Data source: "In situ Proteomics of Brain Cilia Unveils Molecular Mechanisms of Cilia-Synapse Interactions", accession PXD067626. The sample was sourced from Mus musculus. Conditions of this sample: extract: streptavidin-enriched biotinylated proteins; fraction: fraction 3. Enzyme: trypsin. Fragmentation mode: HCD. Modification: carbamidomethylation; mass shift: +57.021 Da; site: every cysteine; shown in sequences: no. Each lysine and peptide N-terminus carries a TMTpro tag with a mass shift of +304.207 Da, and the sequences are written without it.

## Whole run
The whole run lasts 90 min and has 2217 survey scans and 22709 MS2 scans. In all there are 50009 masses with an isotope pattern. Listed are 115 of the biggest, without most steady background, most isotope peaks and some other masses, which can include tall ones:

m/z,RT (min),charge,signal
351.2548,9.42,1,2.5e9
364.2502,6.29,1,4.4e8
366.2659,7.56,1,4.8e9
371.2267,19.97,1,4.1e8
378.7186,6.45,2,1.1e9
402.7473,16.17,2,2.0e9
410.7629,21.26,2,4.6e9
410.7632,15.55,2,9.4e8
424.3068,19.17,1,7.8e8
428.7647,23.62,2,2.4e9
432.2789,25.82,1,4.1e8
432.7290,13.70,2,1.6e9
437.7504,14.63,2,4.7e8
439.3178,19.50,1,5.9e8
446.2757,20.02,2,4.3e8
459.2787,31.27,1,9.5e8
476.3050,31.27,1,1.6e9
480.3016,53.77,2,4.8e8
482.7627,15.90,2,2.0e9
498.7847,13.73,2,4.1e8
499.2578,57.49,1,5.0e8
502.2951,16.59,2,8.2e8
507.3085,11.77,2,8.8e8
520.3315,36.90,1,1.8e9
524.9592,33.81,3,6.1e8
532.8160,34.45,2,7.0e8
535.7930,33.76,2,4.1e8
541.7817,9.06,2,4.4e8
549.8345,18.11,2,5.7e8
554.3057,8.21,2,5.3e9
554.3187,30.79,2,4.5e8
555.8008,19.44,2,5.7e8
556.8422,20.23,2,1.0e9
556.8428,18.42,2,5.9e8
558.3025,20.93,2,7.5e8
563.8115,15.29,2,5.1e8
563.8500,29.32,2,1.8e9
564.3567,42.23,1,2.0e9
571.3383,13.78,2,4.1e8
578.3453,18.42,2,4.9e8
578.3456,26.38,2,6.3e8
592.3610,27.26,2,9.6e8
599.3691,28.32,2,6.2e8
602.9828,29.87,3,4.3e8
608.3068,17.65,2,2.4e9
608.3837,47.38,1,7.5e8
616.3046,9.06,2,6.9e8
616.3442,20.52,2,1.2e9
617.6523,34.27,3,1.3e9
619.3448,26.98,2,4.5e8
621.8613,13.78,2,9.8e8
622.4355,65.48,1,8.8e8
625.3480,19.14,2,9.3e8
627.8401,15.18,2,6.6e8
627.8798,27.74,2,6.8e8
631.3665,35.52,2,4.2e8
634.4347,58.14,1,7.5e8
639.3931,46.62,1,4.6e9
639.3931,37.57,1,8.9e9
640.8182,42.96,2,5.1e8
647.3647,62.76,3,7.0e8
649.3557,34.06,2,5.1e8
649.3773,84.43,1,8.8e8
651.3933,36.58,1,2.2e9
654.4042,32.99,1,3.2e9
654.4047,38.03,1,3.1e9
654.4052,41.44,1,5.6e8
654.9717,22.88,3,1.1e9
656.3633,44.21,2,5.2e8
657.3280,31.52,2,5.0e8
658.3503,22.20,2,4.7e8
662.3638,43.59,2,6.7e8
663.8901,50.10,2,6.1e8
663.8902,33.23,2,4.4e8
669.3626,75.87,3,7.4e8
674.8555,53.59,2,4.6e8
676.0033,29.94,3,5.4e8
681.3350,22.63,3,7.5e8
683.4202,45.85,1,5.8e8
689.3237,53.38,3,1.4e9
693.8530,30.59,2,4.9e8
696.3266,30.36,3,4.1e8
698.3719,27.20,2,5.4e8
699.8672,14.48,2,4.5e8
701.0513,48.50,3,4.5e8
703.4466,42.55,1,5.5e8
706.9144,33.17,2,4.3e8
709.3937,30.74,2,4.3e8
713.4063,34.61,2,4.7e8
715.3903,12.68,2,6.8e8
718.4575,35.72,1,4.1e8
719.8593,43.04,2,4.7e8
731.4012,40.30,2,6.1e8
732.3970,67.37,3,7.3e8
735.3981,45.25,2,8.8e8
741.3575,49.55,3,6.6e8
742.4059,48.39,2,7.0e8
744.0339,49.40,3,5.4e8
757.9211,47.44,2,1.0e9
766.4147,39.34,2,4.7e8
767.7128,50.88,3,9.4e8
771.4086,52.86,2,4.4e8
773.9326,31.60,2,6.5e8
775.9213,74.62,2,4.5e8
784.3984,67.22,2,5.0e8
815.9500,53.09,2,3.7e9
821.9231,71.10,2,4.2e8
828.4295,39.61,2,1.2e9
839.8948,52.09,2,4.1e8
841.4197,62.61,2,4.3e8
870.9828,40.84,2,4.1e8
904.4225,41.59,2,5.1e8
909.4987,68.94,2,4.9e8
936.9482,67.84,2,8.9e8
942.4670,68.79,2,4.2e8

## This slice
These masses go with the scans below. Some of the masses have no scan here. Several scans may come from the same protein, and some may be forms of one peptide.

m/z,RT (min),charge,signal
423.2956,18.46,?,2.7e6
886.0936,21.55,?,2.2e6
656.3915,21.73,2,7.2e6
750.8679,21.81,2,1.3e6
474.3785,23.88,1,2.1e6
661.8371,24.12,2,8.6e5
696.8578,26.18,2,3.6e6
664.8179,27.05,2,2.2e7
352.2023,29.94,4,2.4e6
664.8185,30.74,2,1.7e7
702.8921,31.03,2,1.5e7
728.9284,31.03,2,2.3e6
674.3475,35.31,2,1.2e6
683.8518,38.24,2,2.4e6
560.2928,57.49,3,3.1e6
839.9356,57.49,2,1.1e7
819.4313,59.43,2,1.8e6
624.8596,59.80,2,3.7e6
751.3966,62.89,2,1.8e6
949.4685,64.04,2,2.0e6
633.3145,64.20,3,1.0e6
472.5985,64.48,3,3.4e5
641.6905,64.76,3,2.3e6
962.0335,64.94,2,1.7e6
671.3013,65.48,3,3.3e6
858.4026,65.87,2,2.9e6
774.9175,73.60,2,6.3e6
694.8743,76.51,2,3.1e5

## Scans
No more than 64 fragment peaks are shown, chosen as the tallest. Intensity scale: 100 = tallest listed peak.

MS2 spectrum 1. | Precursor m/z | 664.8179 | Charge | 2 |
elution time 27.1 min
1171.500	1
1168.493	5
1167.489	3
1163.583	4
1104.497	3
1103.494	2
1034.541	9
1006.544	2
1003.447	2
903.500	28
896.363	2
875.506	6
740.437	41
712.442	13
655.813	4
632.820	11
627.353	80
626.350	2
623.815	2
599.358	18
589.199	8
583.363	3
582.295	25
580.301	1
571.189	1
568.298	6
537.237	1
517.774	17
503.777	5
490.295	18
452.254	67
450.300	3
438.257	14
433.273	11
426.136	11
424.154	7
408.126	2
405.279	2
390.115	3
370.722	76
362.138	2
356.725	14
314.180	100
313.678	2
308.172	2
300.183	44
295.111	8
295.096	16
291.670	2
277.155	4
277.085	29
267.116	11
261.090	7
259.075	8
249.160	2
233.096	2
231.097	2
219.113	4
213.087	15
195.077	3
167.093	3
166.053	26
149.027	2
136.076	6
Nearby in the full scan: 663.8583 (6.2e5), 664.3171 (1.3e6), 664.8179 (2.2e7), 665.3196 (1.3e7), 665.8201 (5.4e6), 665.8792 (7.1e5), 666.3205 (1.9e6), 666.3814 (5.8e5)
Hits: {"QGHIYMEM(ox)": 0.99}
Source protein: AP-2 complex subunit beta (Ap2b1, Q9DBG3)
Peak annotations: 166.053 -> y1; 295.096 -> y2; 426.136 -> y3; 589.199 -> y4; 896.363 -> y7; 433.273 -> b1; 490.295 -> b2; 627.353 -> b3; 740.437 -> b4; 370.722 -> b4(2+); 903.500 -> b5; 452.254 -> b5(2+); 1034.541 -> b6; 517.774 -> b6(2+); 1163.583 -> b7; 582.295 -> b7(2+); 231.097 -> y2-CH4SO; 277.085 -> y2-H2O; 362.138 -> y3-CH4SO; 408.126 -> y3-H2O; 571.189 -> y4-H2O; 405.279 -> a1; 599.358 -> a3; 712.442 -> a4; 875.506 -> a5; 1006.544 -> a6; 632.820 -> precursor-CH4SO(2+); 655.813 -> precursor-H2O(2+); 233.096 -> int. ME-CO; 249.160 -> int. IY-CO; 261.090 -> int. ME; 267.116 -> int. YM-CO; 277.155 -> int. IY; 295.111 -> int. YM; 308.172 -> int. GHI; 424.154 -> int. YME; 537.237 -> int. IYME; 136.076 -> imm. Y

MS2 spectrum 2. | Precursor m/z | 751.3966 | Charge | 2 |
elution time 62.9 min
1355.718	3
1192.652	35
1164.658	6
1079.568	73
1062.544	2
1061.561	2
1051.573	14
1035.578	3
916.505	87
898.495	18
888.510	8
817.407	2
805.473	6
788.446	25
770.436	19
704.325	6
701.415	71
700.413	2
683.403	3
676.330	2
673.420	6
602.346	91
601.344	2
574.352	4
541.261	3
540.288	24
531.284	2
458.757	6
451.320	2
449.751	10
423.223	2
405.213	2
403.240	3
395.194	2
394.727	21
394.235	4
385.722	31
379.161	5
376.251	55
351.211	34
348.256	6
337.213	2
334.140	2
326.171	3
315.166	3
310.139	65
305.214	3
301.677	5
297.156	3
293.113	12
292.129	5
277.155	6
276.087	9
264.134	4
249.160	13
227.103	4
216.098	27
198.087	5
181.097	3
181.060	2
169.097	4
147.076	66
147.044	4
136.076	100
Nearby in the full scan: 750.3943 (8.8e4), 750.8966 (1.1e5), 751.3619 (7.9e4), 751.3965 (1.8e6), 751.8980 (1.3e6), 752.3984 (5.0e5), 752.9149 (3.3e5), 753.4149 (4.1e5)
Hits: {"APEVSQYIYQ": 0.99}
Source protein: AP-2 complex subunit beta (Ap2b1, Q9DBG3)
Peak annotations: 147.076 -> y1; 310.139 -> y2; 423.223 -> y3; 376.251 -> b1; 602.346 -> b3; 701.415 -> b4; 788.446 -> b5; 916.505 -> b6; 1079.568 -> b7; 1192.652 -> b8; 1355.718 -> b9; 292.129 -> y2-H2O; 293.113 -> y2-NH3; 405.213 -> y3-H2O; 683.403 -> b4-H2O; 770.436 -> b5-H2O; 898.495 -> b6-H2O; 1061.561 -> b7-H2O; 1062.544 -> b7-NH3; 348.256 -> a1; 574.352 -> a3; 673.420 -> a4; 888.510 -> a6; 1051.573 -> a7; 1164.658 -> a8; 198.087 -> int. SQ-H2O; 216.098 -> int. SQ; 227.103 -> int. PE; 249.160 -> int. YI-CO; 277.155 -> int. YI; 297.156 -> int. VSQ-H2O; 315.166 -> int. VSQ; 326.171 -> int. PEV; 379.161 -> int. SQY; 541.261 -> int. PEVSQ; 704.325 -> int. PEVSQY; 136.076 -> imm. Y; 305.214 -> tag ion

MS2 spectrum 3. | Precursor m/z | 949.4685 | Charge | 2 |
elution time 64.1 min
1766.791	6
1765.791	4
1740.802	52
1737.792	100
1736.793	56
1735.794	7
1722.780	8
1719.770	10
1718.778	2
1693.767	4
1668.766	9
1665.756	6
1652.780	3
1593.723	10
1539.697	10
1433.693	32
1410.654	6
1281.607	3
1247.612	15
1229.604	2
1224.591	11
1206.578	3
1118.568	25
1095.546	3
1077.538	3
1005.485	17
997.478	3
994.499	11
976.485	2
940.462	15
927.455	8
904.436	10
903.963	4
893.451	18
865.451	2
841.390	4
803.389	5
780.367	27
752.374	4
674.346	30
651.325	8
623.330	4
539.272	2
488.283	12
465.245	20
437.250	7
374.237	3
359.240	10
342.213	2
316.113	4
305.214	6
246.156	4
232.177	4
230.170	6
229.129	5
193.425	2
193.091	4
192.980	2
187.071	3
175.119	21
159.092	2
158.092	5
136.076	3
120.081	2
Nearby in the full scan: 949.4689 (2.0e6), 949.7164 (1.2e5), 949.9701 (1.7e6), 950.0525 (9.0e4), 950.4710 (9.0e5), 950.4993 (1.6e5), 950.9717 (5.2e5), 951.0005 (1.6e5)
Hits: {"CWELTTEGEEIAR": 0.99}
Source protein: Phenylalanine--tRNA ligase alpha subunit (Farsa, Q8C0C7)
Peak annotations: 175.119 -> y1; 246.156 -> y2; 359.240 -> y3; 488.283 -> y4; 674.346 -> y6; 803.389 -> y7; 904.436 -> y8; 1005.485 -> y9; 1118.568 -> y10; 1247.612 -> y11; 1433.693 -> y12; 465.245 -> b1; 651.325 -> b2; 780.367 -> b3; 893.451 -> b4; 994.499 -> b5; 1095.546 -> b6; 1224.591 -> b7; 1281.607 -> b8; 1410.654 -> b9; 1539.697 -> b10; 1652.780 -> b11; 158.092 -> y1-NH3; 229.129 -> y2-NH3; 342.213 -> y3-NH3; 1229.604 -> y11-H2O; 976.485 -> b5-H2O; 1077.538 -> b6-H2O; 1206.578 -> b7-H2O; 437.250 -> a1; 623.330 -> a2; 752.374 -> a3; 865.451 -> a4; 940.462 -> precursor-H2O(2+); 187.071 -> int. EG; 316.113 -> int. EGE; 159.092 -> imm. W; 305.214 -> tag ion

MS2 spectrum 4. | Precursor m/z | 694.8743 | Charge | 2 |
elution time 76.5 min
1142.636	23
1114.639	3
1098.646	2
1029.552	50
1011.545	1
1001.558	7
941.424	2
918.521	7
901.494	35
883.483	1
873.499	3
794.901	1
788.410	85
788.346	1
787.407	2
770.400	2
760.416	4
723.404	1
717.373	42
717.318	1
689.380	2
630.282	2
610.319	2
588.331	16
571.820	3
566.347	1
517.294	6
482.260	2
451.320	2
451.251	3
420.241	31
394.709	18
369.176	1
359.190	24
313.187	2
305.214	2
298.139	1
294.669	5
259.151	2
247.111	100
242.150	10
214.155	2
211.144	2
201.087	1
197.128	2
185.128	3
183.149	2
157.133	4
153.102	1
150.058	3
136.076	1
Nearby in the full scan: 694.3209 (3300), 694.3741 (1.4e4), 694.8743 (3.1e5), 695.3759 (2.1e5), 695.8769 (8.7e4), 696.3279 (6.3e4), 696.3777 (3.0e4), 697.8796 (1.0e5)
Hits: {"DPAEALQLPM": 0.99}
Source protein: Phenylalanine--tRNA ligase alpha subunit (Farsa, Q8C0C7)
Peak annotations: 150.058 -> y1; 247.111 -> y2; 420.241 -> b1; 517.294 -> b2; 588.331 -> b3; 717.373 -> b4; 788.410 -> b5; 901.494 -> b6; 1029.552 -> b7; 1142.636 -> b8; 770.400 -> b5-H2O; 883.483 -> b6-H2O; 1011.545 -> b7-H2O; 689.380 -> a4; 760.416 -> a5; 873.499 -> a6; 1001.558 -> a7; 1114.639 -> a8; 157.133 -> int. AL-CO; 183.149 -> int. LP-CO; 185.128 -> int. AL; 201.087 -> int. AE; 211.144 -> int. LP; 214.155 -> int. LQ-CO; 242.150 -> int. LQ; 298.139 -> int. PAE; 313.187 -> int. ALQ; 369.176 -> int. PAEA; 482.260 -> int. PAEAL; 610.319 -> int. PAEALQ; 305.214 -> tag ion

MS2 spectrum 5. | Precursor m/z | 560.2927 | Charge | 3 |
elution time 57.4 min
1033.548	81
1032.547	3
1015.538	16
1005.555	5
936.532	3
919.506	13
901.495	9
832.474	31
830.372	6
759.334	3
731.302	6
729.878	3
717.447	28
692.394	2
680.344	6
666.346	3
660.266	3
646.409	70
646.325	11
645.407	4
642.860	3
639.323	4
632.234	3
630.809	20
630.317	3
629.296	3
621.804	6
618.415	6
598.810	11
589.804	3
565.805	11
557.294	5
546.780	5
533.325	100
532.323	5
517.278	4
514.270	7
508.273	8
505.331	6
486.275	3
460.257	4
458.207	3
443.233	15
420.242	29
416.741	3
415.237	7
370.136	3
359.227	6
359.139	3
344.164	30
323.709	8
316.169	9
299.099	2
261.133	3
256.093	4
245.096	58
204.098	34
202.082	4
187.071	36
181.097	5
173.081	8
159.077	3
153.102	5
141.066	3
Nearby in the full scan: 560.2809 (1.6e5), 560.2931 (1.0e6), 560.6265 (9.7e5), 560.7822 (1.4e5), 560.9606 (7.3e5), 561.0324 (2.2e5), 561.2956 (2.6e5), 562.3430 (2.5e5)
Hits: {"DLIADSNPM(ox)VVAN": 0.99}
Source protein: AP-2 complex subunit beta (Ap2b1, Q9DBG3)
Peak annotations: 204.098 -> y2; 646.325 -> y6; 420.242 -> b1; 533.325 -> b2; 646.409 -> b3; 717.447 -> b4; 832.474 -> b5; 919.506 -> b6; 1033.548 -> b7; 187.071 -> y2-NH3; 629.296 -> y6-NH3; 830.372 -> y8-NH3; 901.495 -> b6-H2O; 1015.538 -> b7-H2O; 505.331 -> a2; 618.415 -> a3; 1005.555 -> a7; 202.082 -> int. SN; 245.096 -> int. PM(ox); 344.164 -> int. PM(ox)V; 359.139 -> int. NPM(ox); 443.233 -> int. PM(ox)VV; 458.207 -> int. NPM(ox)V; 514.270 -> int. PM(ox)VVA

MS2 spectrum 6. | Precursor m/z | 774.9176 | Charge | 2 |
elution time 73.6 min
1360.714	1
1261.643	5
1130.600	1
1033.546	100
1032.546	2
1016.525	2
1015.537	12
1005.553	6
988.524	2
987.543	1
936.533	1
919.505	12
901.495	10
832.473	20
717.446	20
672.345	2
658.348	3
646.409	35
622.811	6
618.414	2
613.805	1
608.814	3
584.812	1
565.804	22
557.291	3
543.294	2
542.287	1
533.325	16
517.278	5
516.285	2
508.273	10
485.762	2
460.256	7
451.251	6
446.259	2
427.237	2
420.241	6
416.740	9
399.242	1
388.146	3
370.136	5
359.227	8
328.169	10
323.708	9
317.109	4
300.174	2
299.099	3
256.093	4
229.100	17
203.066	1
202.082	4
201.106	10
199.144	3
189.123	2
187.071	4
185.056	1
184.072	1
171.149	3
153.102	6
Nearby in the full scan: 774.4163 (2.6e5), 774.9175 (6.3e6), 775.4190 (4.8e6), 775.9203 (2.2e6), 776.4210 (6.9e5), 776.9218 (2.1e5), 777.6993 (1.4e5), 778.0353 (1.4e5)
Compared with scan 5, the neutral mass is about 130.04 Da lighter. Shared peaks include that scan's b1, b2, b3, b4, b5, b6 and b7. Shifted by that mass: scan 5's y6 to 516.285 (y5 here).
Hits: {"DLIADSNPMVVA": 0.99}
Source protein: AP-2 complex subunit beta (Ap2b1, Q9DBG3)
Peak annotations: 189.123 -> y2; 516.285 -> y5; 420.241 -> b1; 533.325 -> b2; 646.409 -> b3; 717.446 -> b4; 832.473 -> b5; 919.505 -> b6; 1033.546 -> b7; 1130.600 -> b8; 1261.643 -> b9; 1360.714 -> b10; 901.495 -> b6-H2O; 1015.537 -> b7-H2O; 618.414 -> a3; 1005.553 -> a7; 171.149 -> int. VV-CO; 184.072 -> int. SN-H2O; 185.056 -> int. DS-H2O; 187.071 -> int. AD; 199.144 -> int. VV; 201.106 -> int. PM-CO; 202.082 -> int. SN; 203.066 -> int. DS; 229.100 -> int. PM; 299.099 -> int. DSN-H2O; 317.109 -> int. DSN; 328.169 -> int. PMV; 388.146 -> int. ADSN; 427.237 -> int. PMVV

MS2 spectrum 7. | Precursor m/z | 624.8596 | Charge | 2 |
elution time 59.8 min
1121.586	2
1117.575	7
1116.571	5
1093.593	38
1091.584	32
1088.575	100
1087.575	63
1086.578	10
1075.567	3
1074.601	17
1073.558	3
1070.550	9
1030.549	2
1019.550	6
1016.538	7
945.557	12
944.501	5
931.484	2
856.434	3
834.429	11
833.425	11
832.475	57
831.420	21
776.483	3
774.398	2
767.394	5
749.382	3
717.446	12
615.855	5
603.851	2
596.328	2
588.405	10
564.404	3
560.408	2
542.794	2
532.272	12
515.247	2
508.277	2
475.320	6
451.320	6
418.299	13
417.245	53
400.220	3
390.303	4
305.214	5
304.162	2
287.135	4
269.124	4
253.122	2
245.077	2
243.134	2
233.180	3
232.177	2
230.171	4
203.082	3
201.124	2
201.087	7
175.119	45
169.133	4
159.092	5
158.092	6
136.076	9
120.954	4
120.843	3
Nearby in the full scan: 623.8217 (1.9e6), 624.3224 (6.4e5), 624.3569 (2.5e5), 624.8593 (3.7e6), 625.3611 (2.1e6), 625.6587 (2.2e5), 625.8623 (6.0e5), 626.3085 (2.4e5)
Hits: {"LGLEDLER": 0.99}
Source protein: Phosphatidylinositide phosphatase SAC2 (Inpp5f, Q8CDA1)
Peak annotations: 175.119 -> y1; 304.162 -> y2; 417.245 -> y3; 532.272 -> y4; 774.398 -> y6; 831.420 -> y7; 418.299 -> b1; 475.320 -> b2; 588.405 -> b3; 717.446 -> b4; 832.475 -> b5; 945.557 -> b6; 1074.601 -> b7; 158.092 -> y1-NH3; 287.135 -> y2-NH3; 400.220 -> y3-NH3; 515.247 -> y4-NH3; 390.303 -> a1; 560.408 -> a3; 615.855 -> precursor-H2O(2+); 243.134 -> int. LE; 245.077 -> int. ED; 305.214 -> tag ion

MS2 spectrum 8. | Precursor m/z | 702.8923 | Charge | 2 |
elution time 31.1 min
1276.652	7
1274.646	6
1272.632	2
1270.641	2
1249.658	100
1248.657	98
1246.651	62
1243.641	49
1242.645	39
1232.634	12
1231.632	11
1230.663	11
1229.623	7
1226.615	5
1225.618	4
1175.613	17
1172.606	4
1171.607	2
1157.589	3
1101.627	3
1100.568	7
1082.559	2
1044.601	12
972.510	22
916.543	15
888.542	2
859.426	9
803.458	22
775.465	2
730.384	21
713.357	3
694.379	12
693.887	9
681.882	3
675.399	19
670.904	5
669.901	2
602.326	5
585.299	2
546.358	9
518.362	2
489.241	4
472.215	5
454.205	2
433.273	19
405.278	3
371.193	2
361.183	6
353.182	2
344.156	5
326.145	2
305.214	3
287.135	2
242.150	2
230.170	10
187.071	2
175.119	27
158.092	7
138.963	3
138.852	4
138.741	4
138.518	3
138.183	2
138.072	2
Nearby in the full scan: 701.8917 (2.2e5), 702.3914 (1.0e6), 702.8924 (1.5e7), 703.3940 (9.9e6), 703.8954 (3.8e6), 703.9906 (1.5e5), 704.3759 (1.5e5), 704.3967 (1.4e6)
Hits: {"QLEQLQGER": 0.99}
Peak annotations: 175.119 -> y1; 361.183 -> y3; 489.241 -> y4; 602.326 -> y5; 730.384 -> y6; 859.426 -> y7; 972.510 -> y8; 433.273 -> b1; 546.358 -> b2; 675.399 -> b3; 803.458 -> b4; 916.543 -> b5; 1044.601 -> b6; 1101.627 -> b7; 1230.663 -> b8; 158.092 -> y1-NH3; 287.135 -> y2-NH3; 344.156 -> y3-NH3; 472.215 -> y4-NH3; 585.299 -> y5-NH3; 713.357 -> y6-NH3; 405.278 -> a1; 518.362 -> a2; 775.465 -> a4; 888.542 -> a5; 693.887 -> precursor-H2O(2+); 694.379 -> precursor-NH3(2+); 353.182 -> int. LEQ-H2O; 371.193 -> int. LEQ; 305.214 -> tag ion

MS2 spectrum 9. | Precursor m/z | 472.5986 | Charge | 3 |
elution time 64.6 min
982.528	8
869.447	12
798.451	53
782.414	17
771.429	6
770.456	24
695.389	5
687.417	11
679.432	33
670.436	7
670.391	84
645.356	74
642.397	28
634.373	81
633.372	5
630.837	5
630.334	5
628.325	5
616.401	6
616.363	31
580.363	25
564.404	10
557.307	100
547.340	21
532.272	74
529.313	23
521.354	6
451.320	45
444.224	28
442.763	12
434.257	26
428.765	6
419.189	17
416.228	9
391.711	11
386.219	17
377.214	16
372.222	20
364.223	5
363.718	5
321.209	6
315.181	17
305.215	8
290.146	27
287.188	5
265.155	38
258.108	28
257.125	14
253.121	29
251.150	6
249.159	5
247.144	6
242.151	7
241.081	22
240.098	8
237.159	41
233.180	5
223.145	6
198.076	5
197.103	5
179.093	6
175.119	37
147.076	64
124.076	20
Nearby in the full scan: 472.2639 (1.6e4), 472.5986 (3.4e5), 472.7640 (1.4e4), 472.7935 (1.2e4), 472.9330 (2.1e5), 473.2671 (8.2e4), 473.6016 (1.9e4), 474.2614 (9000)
Hits: {"ELSHLLEDR": 0.99}
Source protein: Transport and Golgi organization protein 6 homolog (Tango6, Q8C3S2)
Peak annotations: 175.119 -> y1; 290.146 -> y2; 419.189 -> y3; 532.272 -> y4; 645.356 -> y5; 782.414 -> y6; 391.711 -> y6(2+); 869.447 -> y7; 982.528 -> y8; 434.257 -> b1; 547.340 -> b2; 634.373 -> b3; 771.429 -> b4; 386.219 -> b4(2+); 442.763 -> b5(2+); 628.325 -> y5-NH3; 616.363 -> b3-H2O; 377.214 -> b4-H2O(2+); 305.215 -> tag ion

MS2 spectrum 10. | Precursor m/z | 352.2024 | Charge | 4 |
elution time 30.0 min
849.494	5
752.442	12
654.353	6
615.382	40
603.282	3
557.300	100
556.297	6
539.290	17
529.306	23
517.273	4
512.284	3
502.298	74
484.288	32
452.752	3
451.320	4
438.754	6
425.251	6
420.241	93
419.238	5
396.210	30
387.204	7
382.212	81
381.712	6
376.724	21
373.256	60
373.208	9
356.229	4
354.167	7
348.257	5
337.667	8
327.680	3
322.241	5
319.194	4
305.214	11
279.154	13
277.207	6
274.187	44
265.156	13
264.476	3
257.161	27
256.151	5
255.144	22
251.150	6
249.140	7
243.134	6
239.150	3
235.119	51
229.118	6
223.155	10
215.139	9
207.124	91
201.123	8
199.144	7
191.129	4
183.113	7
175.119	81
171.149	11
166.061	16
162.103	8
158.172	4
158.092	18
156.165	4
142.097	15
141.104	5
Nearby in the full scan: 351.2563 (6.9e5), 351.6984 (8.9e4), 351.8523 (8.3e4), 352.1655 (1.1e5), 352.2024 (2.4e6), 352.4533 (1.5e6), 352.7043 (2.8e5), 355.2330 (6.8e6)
Hits: {"DHPHIEVVR": 0.99}
Source protein: Ryanodine receptor 3 (Ryr3, A2AGL3)
Peak annotations: 175.119 -> y1; 274.187 -> y2; 373.256 -> y3; 502.298 -> y4; 615.382 -> y5; 752.442 -> y6; 376.724 -> y6(2+); 849.494 -> y7; 425.251 -> y7(2+); 420.241 -> b1; 557.300 -> b2; 279.154 -> b2(2+); 654.353 -> b3; 327.680 -> b3(2+); 396.210 -> b4(2+); 264.476 -> b4(3+); 452.752 -> b5(2+); 517.273 -> b6(2+); 158.092 -> y1-NH3; 257.161 -> y2-NH3; 356.229 -> y3-NH3; 484.288 -> y4-H2O; 539.290 -> b2-H2O; 387.204 -> b4-H2O(2+); 529.306 -> a2; 171.149 -> int. VV-CO; 199.144 -> int. VV; 201.123 -> int. EV-CO; 207.124 -> int. HP-CO; 215.139 -> int. IE-CO; 223.155 -> int. HI-CO; 229.118 -> int. EV; 235.119 -> int. HP; 243.134 -> int. IE; 251.150 -> int. HI; 305.214 -> tag ion

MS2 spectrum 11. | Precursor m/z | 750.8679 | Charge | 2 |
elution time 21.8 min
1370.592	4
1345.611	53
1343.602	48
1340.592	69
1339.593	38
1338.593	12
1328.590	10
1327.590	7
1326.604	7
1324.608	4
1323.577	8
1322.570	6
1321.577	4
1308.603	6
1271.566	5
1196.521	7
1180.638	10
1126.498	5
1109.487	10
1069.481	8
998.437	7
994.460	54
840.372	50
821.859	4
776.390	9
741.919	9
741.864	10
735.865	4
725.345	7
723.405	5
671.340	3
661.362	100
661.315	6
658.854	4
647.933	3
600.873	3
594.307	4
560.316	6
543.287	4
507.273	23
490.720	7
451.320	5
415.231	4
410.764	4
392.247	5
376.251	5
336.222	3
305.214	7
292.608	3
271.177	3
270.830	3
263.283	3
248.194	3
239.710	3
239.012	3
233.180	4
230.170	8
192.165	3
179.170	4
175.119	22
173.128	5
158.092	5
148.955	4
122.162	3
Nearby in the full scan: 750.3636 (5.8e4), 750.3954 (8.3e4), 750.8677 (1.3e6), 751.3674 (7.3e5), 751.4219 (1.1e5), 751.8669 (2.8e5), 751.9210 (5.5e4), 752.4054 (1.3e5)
Hits: {"SDSMDTGAGSIR": 0.99}
Source protein: ATPase inhibitor, mitochondrial (Atp5if1, O35143)
Peak annotations: 175.119 -> y1; 560.316 -> y6; 661.362 -> y7; 776.390 -> y8; 994.460 -> y10; 1109.487 -> y11; 392.247 -> b1; 507.273 -> b2; 594.307 -> b3; 725.345 -> b4; 840.372 -> b5; 998.437 -> b7; 1069.481 -> b8; 1126.498 -> b9; 1326.604 -> b11; 158.092 -> y1-NH3; 271.177 -> y2-NH3; 415.231 -> y4-NH3; 543.287 -> y6-NH3; 1308.603 -> b11-H2O; 741.864 -> precursor-H2O(2+); 305.214 -> tag ion

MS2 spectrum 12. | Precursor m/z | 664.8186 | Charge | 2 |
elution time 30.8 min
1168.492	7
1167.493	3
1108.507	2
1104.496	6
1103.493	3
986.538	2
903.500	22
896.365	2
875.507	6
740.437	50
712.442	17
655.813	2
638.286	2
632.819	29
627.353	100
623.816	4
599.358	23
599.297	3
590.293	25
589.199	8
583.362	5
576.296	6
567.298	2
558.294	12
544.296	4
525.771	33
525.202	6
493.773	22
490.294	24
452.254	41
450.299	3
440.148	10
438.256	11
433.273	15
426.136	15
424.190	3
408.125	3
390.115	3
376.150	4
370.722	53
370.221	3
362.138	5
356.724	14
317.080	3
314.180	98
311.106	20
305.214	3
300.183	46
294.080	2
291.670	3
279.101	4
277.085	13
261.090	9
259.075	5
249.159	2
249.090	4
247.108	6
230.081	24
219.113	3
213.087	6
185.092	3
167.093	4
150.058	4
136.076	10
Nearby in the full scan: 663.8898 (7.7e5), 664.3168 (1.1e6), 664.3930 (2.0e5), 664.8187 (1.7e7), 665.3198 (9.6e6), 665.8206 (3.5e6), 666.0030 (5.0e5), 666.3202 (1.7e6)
The same precursor as scan 1, but 4 min later. A modification may sit on another residue here, which would move the fragments between the two sites. The peaks in common include that scan's b3, b4, b4(2+), b5, b5(2+), y3, y4 and y7.
Hits: {"QGHIYM(ox)EM": 0.99}
Source protein: AP-2 complex subunit beta (Ap2b1, Q9DBG3)
Peak annotations: 150.058 -> y1; 279.101 -> y2; 426.136 -> y3; 589.199 -> y4; 896.365 -> y7; 433.273 -> b1; 490.294 -> b2; 627.353 -> b3; 740.437 -> b4; 370.722 -> b4(2+); 903.500 -> b5; 452.254 -> b5(2+); 525.771 -> b6(2+); 590.293 -> b7(2+); 261.090 -> y2-H2O; 362.138 -> y3-CH4SO; 408.125 -> y3-H2O; 525.202 -> y4-CH4SO; 638.286 -> y5-CH4SO; 986.538 -> b6-CH4SO; 599.358 -> a3; 712.442 -> a4; 875.507 -> a5; 632.819 -> precursor-CH4SO(2+); 655.813 -> precursor-H2O(2+); 249.090 -> int. M(ox)E-CO; 259.075 -> int. M(ox)E-H2O; 277.085 -> int. M(ox)E; 311.106 -> int. YM(ox); 424.190 -> int. IYM(ox); 440.148 -> int. YM(ox)E; 136.076 -> imm. Y; 305.214 -> tag ion

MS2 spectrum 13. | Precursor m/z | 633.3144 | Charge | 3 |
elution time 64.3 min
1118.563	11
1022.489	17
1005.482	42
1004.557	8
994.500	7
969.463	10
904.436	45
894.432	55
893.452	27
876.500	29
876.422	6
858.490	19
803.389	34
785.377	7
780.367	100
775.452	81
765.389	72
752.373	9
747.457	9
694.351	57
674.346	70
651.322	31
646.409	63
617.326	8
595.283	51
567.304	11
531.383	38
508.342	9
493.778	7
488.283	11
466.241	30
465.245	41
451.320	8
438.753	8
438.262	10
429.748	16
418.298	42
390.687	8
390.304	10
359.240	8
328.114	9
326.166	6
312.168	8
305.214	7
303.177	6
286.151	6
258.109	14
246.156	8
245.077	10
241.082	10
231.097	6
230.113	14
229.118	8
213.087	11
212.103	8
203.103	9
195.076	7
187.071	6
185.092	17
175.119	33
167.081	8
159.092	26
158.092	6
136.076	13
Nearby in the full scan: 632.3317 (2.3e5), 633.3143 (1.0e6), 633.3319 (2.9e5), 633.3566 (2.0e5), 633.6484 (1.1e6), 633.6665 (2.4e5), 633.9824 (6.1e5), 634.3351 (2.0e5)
The same neutral mass as scan 3, in a different charge state and at about the same time. The peaks in common include scan 3's y2, y3, y4, y6, y7, y8, y9 and y10.
Hits: {"CWELTTEGEEIAR": 0.99}
Source protein: Phenylalanine--tRNA ligase alpha subunit (Farsa, Q8C0C7)
Peak annotations: 175.119 -> y1; 246.156 -> y2; 359.240 -> y3; 488.283 -> y4; 617.326 -> y5; 674.346 -> y6; 803.389 -> y7; 904.436 -> y8; 1005.482 -> y9; 1118.563 -> y10; 465.245 -> b1; 651.322 -> b2; 780.367 -> b3; 893.452 -> b4; 994.500 -> b5; 158.092 -> y1-NH3; 785.377 -> y7-H2O; 752.373 -> a3; 159.092 -> imm. W; 305.214 -> tag ion

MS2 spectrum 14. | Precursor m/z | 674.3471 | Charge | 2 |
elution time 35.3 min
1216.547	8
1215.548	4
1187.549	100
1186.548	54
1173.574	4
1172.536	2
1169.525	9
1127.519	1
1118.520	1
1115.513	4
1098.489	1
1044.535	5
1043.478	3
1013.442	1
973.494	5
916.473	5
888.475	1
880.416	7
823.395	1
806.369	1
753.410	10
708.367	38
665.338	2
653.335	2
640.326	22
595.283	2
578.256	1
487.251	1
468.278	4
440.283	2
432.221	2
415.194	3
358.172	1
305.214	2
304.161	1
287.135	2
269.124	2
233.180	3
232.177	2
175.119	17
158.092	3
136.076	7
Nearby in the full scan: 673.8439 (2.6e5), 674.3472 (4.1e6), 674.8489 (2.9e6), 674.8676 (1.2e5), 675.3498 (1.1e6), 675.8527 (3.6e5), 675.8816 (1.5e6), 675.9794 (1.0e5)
Hits: {"YGDLYGAER": 0.99}
Source protein: Ryanodine receptor 3 (Ryr3, A2AGL3)
Peak annotations: 175.119 -> y1; 304.161 -> y2; 432.221 -> y4; 595.283 -> y5; 708.367 -> y6; 823.395 -> y7; 880.416 -> y8; 468.278 -> b1; 640.326 -> b3; 753.410 -> b4; 916.473 -> b5; 973.494 -> b6; 1044.535 -> b7; 1173.574 -> b8; 158.092 -> y1-NH3; 287.135 -> y2-NH3; 358.172 -> y3-NH3; 415.194 -> y4-NH3; 578.256 -> y5-NH3; 806.369 -> y7-NH3; 440.283 -> a1; 888.475 -> a5; 665.338 -> precursor-H2O(2+); 136.076 -> imm. Y; 305.214 -> tag ion

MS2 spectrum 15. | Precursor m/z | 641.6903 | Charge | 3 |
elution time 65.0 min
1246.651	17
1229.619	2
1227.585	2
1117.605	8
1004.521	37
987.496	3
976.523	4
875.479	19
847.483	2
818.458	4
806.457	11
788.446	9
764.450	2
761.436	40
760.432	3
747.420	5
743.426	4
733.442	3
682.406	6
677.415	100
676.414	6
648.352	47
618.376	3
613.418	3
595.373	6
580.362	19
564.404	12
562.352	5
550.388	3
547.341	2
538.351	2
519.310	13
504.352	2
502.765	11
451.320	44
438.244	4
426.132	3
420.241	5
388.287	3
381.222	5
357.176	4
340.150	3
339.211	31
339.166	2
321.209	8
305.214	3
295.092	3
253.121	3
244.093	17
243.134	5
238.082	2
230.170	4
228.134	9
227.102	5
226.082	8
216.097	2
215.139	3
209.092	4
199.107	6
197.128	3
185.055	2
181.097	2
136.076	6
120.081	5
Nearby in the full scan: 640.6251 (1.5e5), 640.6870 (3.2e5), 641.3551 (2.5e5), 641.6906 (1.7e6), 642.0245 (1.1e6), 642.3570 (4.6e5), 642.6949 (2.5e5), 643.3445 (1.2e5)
Hits: {"DVELNELEPEK": 0.99}
Source protein: Amino acid transporter heavy chain SLC3A2 (Slc3a2, P10852)
Peak annotations: 451.320 -> y1; 580.362 -> y2; 677.415 -> y3; 339.211 -> y3(2+); 806.457 -> y4; 420.241 -> b1; 519.310 -> b2; 648.352 -> b3; 761.436 -> b4; 875.479 -> b5; 1004.521 -> b6; 1117.605 -> b7; 1246.651 -> b8; 562.352 -> y2-H2O; 788.446 -> y4-H2O; 743.426 -> b4-H2O; 987.496 -> b6-NH3; 1229.619 -> b8-NH3; 733.442 -> a4; 847.483 -> a5; 976.523 -> a6; 199.107 -> int. EP-CO; 209.092 -> int. EP-H2O; 215.139 -> int. EL-CO; 216.097 -> int. NE-CO; 226.082 -> int. NE-H2O; 227.102 -> int. EP; 228.134 -> int. LN; 243.134 -> int. EL; 244.093 -> int. NE; 339.166 -> int. ELN-H2O; 357.176 -> int. ELN; 305.214 -> tag ion

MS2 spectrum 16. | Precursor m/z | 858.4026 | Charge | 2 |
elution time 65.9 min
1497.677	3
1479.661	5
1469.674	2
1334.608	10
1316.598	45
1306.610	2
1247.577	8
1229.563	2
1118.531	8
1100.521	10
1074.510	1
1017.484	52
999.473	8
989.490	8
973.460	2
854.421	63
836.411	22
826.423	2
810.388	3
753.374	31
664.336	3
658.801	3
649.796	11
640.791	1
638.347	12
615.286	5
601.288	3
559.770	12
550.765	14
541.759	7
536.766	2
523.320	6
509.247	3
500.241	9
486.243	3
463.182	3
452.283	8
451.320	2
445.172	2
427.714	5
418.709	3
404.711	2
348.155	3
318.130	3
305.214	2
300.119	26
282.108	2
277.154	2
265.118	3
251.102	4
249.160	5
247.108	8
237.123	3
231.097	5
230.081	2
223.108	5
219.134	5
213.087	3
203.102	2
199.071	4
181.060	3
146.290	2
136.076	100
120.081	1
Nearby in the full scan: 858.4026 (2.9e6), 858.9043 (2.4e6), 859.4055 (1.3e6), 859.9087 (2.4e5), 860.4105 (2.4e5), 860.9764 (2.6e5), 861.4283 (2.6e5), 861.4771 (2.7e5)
Hits: {"FADDTYTESYIS": 0.99}
Source protein: Ras-related protein Rab-1A (Rab1a, P62821) (or a close relative)
Peak annotations: 219.134 -> y2; 452.283 -> b1; 523.320 -> b2; 638.347 -> b3; 753.374 -> b4; 854.421 -> b5; 1017.484 -> b6; 1118.531 -> b7; 1247.577 -> b8; 1334.608 -> b9; 1497.677 -> b10; 836.411 -> b5-H2O; 999.473 -> b6-H2O; 1100.521 -> b7-H2O; 1229.563 -> b8-H2O; 1316.598 -> b9-H2O; 1479.661 -> b10-H2O; 826.423 -> a5; 989.490 -> a6; 1306.610 -> a9; 1469.674 -> a10; 203.102 -> int. TE-CO; 213.087 -> int. TE-H2O; 223.108 -> int. SY-CO; 231.097 -> int. TE; 237.123 -> int. TY-CO; 247.108 -> int. TY-H2O; 249.160 -> int. YI-CO; 251.102 -> int. SY; 265.118 -> int. TY; 277.154 -> int. YI; 300.119 -> int. TES-H2O; 318.130 -> int. TES; 120.081 -> imm. F; 136.076 -> imm. Y; 305.214 -> tag ion

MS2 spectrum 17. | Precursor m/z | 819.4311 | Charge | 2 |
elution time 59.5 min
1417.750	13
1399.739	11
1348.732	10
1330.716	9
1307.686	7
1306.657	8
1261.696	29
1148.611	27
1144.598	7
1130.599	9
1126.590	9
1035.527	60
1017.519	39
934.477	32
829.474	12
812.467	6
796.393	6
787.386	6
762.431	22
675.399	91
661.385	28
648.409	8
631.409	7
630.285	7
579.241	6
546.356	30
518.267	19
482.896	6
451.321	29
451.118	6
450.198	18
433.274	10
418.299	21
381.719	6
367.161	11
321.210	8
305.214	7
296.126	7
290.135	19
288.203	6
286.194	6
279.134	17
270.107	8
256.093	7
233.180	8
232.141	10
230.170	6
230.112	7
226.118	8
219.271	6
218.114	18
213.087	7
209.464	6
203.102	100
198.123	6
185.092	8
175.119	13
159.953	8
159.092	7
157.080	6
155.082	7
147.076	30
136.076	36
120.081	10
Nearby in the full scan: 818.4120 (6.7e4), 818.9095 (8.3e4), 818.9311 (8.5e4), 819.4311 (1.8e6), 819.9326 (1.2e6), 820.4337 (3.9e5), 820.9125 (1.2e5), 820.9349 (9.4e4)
Hits: {"IQDTGDTILSSPS": 0.99}
Source protein: Glucocorticoid receptor (Nr3c1, P06537)
Peak annotations: 203.102 -> y2; 290.135 -> y3; 418.299 -> b1; 546.356 -> b2; 661.385 -> b3; 762.431 -> b4; 934.477 -> b6; 1035.527 -> b7; 1148.611 -> b8; 1261.696 -> b9; 1348.732 -> b10; 185.092 -> y2-H2O; 1017.519 -> b7-H2O; 1130.599 -> b8-H2O; 1330.716 -> b10-H2O; 1417.750 -> b11-H2O; 305.214 -> tag ion

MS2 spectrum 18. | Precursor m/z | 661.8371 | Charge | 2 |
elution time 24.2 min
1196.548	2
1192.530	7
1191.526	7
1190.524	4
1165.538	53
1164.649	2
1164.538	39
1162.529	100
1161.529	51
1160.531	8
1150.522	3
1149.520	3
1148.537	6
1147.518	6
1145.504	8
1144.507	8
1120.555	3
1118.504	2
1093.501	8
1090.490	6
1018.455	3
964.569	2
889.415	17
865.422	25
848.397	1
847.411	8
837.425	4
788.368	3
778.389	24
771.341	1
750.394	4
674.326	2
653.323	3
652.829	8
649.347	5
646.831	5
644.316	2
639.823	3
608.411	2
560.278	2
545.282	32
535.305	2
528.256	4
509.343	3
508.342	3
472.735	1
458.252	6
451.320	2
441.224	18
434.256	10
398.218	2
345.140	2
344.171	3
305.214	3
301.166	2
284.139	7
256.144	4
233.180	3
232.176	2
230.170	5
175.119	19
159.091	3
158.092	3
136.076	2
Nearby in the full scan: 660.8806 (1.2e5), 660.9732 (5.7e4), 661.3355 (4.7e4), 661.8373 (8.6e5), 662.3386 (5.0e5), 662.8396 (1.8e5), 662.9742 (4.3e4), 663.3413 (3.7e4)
Hits: {"ETNESPWR": 0.99}
Source protein: Glucocorticoid receptor (Nr3c1, P06537)
Peak annotations: 175.119 -> y1; 458.252 -> y3; 545.282 -> y4; 674.326 -> y5; 788.368 -> y6; 889.415 -> y7; 434.256 -> b1; 535.305 -> b2; 649.347 -> b3; 778.389 -> b4; 865.422 -> b5; 158.092 -> y1-NH3; 344.171 -> y2-NH3; 441.224 -> y3-NH3; 528.256 -> y4-NH3; 771.341 -> y6-NH3; 847.411 -> b5-H2O; 848.397 -> b5-NH3; 750.394 -> a4; 837.425 -> a5; 652.829 -> precursor-H2O(2+); 653.323 -> precursor-NH3(2+); 345.140 -> int. TNE; 159.091 -> imm. W; 305.214 -> tag ion

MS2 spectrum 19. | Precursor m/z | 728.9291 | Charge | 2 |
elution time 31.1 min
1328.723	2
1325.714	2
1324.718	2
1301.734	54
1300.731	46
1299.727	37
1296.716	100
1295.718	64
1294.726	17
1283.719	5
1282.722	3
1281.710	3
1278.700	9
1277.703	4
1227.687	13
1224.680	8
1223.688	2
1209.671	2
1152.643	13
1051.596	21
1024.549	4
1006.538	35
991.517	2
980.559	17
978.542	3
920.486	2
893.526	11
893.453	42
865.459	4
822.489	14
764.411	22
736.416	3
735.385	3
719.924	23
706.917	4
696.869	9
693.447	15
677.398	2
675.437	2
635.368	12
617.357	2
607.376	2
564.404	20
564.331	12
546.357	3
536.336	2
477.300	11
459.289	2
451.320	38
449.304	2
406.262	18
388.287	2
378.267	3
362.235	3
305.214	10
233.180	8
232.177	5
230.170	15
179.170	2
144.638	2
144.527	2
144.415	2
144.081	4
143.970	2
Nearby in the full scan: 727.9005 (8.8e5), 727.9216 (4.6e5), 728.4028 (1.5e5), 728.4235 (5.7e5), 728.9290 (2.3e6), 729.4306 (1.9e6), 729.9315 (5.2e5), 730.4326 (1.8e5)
Hits: {"TASAEEIK": 0.99}
Source protein: Phospholipase A-2-activating protein (Plaa, P27612)
Peak annotations: 451.320 -> y1; 564.404 -> y2; 693.447 -> y3; 822.489 -> y4; 893.526 -> y5; 980.559 -> y6; 1051.596 -> y7; 406.262 -> b1; 477.300 -> b2; 564.331 -> b3; 635.368 -> b4; 764.411 -> b5; 893.453 -> b6; 1006.538 -> b7; 675.437 -> y3-H2O; 459.289 -> b2-H2O; 617.357 -> b4-H2O; 378.267 -> a1; 449.304 -> a2; 536.336 -> a3; 607.376 -> a4; 736.416 -> a5; 865.459 -> a6; 978.542 -> a7; 719.924 -> precursor-H2O(2+); 305.214 -> tag ion

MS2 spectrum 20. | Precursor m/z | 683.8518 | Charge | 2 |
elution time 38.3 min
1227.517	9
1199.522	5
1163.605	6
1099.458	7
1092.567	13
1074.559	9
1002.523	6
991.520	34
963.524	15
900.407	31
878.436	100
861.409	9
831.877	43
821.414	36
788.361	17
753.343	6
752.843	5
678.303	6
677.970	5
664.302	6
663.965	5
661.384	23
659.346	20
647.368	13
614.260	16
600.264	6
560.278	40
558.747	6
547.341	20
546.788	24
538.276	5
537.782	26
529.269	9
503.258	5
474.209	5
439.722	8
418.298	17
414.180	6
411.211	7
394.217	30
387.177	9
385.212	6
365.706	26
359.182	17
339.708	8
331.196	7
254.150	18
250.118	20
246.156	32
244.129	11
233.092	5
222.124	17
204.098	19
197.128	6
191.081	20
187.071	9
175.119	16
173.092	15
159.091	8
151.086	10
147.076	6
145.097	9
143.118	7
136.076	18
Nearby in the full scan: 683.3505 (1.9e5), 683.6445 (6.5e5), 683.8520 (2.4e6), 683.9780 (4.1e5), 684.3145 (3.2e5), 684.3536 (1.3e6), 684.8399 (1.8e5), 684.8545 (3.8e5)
Hits: {"LENCGITAAN": 0.99}
Source protein: Ribonuclease inhibitor (Rnh1, Q91VI7)
Peak annotations: 204.098 -> y2; 418.298 -> b1; 547.341 -> b2; 661.384 -> b3; 821.414 -> b4; 878.436 -> b5; 991.520 -> b6; 1092.567 -> b7; 1163.605 -> b8; 187.071 -> y2-NH3; 861.409 -> b5-NH3; 1074.559 -> b7-H2O; 963.524 -> a6; 244.129 -> int. TAA

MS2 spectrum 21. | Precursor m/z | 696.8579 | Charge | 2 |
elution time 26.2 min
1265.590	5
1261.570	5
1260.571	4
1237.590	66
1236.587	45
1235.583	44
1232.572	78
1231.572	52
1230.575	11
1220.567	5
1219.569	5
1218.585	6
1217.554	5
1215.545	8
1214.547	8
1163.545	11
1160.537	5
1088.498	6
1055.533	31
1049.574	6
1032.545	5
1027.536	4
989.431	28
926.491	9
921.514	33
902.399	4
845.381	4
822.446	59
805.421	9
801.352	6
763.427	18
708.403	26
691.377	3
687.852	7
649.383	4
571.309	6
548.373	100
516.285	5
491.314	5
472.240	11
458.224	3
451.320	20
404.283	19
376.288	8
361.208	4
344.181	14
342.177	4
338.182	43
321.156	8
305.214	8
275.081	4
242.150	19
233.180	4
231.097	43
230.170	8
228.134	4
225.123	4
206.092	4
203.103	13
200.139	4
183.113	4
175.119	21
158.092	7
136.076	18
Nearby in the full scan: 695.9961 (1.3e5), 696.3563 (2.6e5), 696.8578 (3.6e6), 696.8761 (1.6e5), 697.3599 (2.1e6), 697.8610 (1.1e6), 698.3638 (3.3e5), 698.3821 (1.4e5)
Hits: {"VSTGNYEYR": 0.99}
Source protein: PRKCA-binding protein (Pick1, Q62083)
Peak annotations: 175.119 -> y1; 338.182 -> y2; 801.352 -> y6; 902.399 -> y7; 989.431 -> y8; 404.283 -> b1; 491.314 -> b2; 649.383 -> b4; 763.427 -> b5; 926.491 -> b6; 1055.533 -> b7; 1218.585 -> b8; 158.092 -> y1-NH3; 321.156 -> y2-NH3; 376.288 -> a1; 1027.536 -> a7; 687.852 -> precursor-H2O(2+); 136.076 -> imm. Y; 305.214 -> tag ion

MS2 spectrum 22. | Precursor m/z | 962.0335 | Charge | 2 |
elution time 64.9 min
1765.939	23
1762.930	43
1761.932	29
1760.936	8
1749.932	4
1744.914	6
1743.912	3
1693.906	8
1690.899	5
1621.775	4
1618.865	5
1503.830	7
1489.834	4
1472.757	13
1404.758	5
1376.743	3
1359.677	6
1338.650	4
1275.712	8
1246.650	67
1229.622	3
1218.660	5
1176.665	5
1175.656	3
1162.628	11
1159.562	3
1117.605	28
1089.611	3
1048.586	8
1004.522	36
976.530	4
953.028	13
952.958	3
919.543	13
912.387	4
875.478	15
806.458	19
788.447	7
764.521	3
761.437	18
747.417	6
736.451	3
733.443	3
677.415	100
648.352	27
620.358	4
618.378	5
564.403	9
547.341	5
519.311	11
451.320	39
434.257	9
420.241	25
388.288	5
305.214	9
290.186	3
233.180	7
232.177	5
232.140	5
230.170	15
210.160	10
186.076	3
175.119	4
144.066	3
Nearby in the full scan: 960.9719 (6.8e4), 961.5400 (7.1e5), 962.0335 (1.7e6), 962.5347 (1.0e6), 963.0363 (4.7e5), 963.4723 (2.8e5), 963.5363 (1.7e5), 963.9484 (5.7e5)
Same neutral mass as scan 15, at another charge and at about the same time. Recurring here: that scan's b4, b5, b6, b7, b8, y1, y3 and y4.
Hits: {"DVELNELEPEK": 0.99}
Source protein: Amino acid transporter heavy chain SLC3A2 (Slc3a2, P10852)
Peak annotations: 451.320 -> y1; 677.415 -> y3; 806.458 -> y4; 919.543 -> y5; 1048.586 -> y6; 1162.628 -> y7; 1275.712 -> y8; 1404.758 -> y9; 1503.830 -> y10; 420.241 -> b1; 519.311 -> b2; 648.352 -> b3; 761.437 -> b4; 875.478 -> b5; 1004.522 -> b6; 1117.605 -> b7; 1246.650 -> b8; 1472.757 -> b10; 788.447 -> y4-H2O; 1229.622 -> b8-NH3; 620.358 -> a3; 733.443 -> a4; 976.530 -> a6; 1089.611 -> a7; 1218.660 -> a8; 953.028 -> precursor-H2O(2+); 305.214 -> tag ion

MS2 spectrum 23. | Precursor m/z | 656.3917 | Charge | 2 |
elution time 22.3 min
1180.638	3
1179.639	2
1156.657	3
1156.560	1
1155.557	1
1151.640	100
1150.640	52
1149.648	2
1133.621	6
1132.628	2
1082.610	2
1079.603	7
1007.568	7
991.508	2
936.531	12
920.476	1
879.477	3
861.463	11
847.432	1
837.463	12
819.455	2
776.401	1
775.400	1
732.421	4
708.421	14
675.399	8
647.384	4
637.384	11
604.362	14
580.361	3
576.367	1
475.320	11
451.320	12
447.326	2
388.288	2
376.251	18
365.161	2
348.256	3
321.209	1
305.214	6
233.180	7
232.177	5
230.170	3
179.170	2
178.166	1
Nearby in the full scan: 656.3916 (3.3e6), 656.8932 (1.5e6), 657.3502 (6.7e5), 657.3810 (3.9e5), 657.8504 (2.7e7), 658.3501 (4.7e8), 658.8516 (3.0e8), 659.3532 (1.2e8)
Hits: {"AVEAGEK": 0.99}
Source protein: Ryanodine receptor 3 (Ryr3, A2AGL3)
Peak annotations: 451.320 -> y1; 580.361 -> y2; 637.384 -> y3; 708.421 -> y4; 837.463 -> y5; 936.531 -> y6; 376.251 -> b1; 475.320 -> b2; 604.362 -> b3; 675.399 -> b4; 732.421 -> b5; 861.463 -> b6; 819.455 -> y5-H2O; 348.256 -> a1; 447.326 -> a2; 576.367 -> a3; 647.384 -> precursor-H2O(2+); 305.214 -> tag ion

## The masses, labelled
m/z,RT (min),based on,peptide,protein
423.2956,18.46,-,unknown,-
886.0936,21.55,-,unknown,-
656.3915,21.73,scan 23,AVEAGEK,Ryr3
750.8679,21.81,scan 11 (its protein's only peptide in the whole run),SDSMDTGAGSIR,Atp5if1 (rests on one peptide)
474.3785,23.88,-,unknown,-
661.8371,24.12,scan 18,ETNESPWR,Nr3c1
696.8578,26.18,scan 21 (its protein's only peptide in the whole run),VSTGNYEYR,Pick1 (rests on one peptide)
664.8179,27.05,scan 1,QGHIYMEM(ox),Ap2b1
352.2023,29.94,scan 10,DHPHIEVVR,Ryr3
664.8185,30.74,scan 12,QGHIYM(ox)EM,Ap2b1
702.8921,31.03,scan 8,QLEQLQGER,-
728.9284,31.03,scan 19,TASAEEIK,Plaa
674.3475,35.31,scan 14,YGDLYGAER,Ryr3
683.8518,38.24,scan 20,LENCGITAAN,Rnh1
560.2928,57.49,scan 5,DLIADSNPM(ox)VVAN,Ap2b1
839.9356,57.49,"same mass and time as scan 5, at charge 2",DLIADSNPM(ox)VVAN,Ap2b1
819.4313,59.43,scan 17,IQDTGDTILSSPS,Nr3c1
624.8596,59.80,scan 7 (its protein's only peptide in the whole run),LGLEDLER,Inpp5f (rests on one peptide)
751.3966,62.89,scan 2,APEVSQYIYQ,Ap2b1
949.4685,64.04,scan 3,CWELTTEGEEIAR,Farsa
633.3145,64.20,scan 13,CWELTTEGEEIAR,Farsa
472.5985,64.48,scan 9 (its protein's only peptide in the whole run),ELSHLLEDR,Tango6 (rests on one peptide)
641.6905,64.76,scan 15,DVELNELEPEK,Slc3a2
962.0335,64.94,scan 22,DVELNELEPEK,Slc3a2
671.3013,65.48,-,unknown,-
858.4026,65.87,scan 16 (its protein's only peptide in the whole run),FADDTYTESYIS,Rab1a (or a close relative) (rests on one peptide)
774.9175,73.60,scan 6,DLIADSNPMVVA,Ap2b1
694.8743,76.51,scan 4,DPAEALQLPM,Farsa

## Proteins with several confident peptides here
- Scans 1, 2, 5, 6 and 12: 4 peptides of AP-2 complex subunit beta (Ap2b1, Q9DBG3). These scans cover residues 167-179, 733-740 and 920-929 of its 937 residues.
- Scans 3, 4 and 13: 2 peptides of Phenylalanine--tRNA ligase alpha subunit (Farsa, Q8C0C7). These scans cover residues 60-72 and 281-290 of its 508 residues.
- Scans 10, 14 and 23: 3 peptides of Ryanodine receptor 3 (Ryr3, A2AGL3). These scans cover residues 1250-1258, 1777-1783 and 4555-4563 of its 4863 residues.
- Scans 17 and 18: 2 peptides of Glucocorticoid receptor (Nr3c1, P06537). These scans cover residues 225-232 and 274-286 of its 792 residues.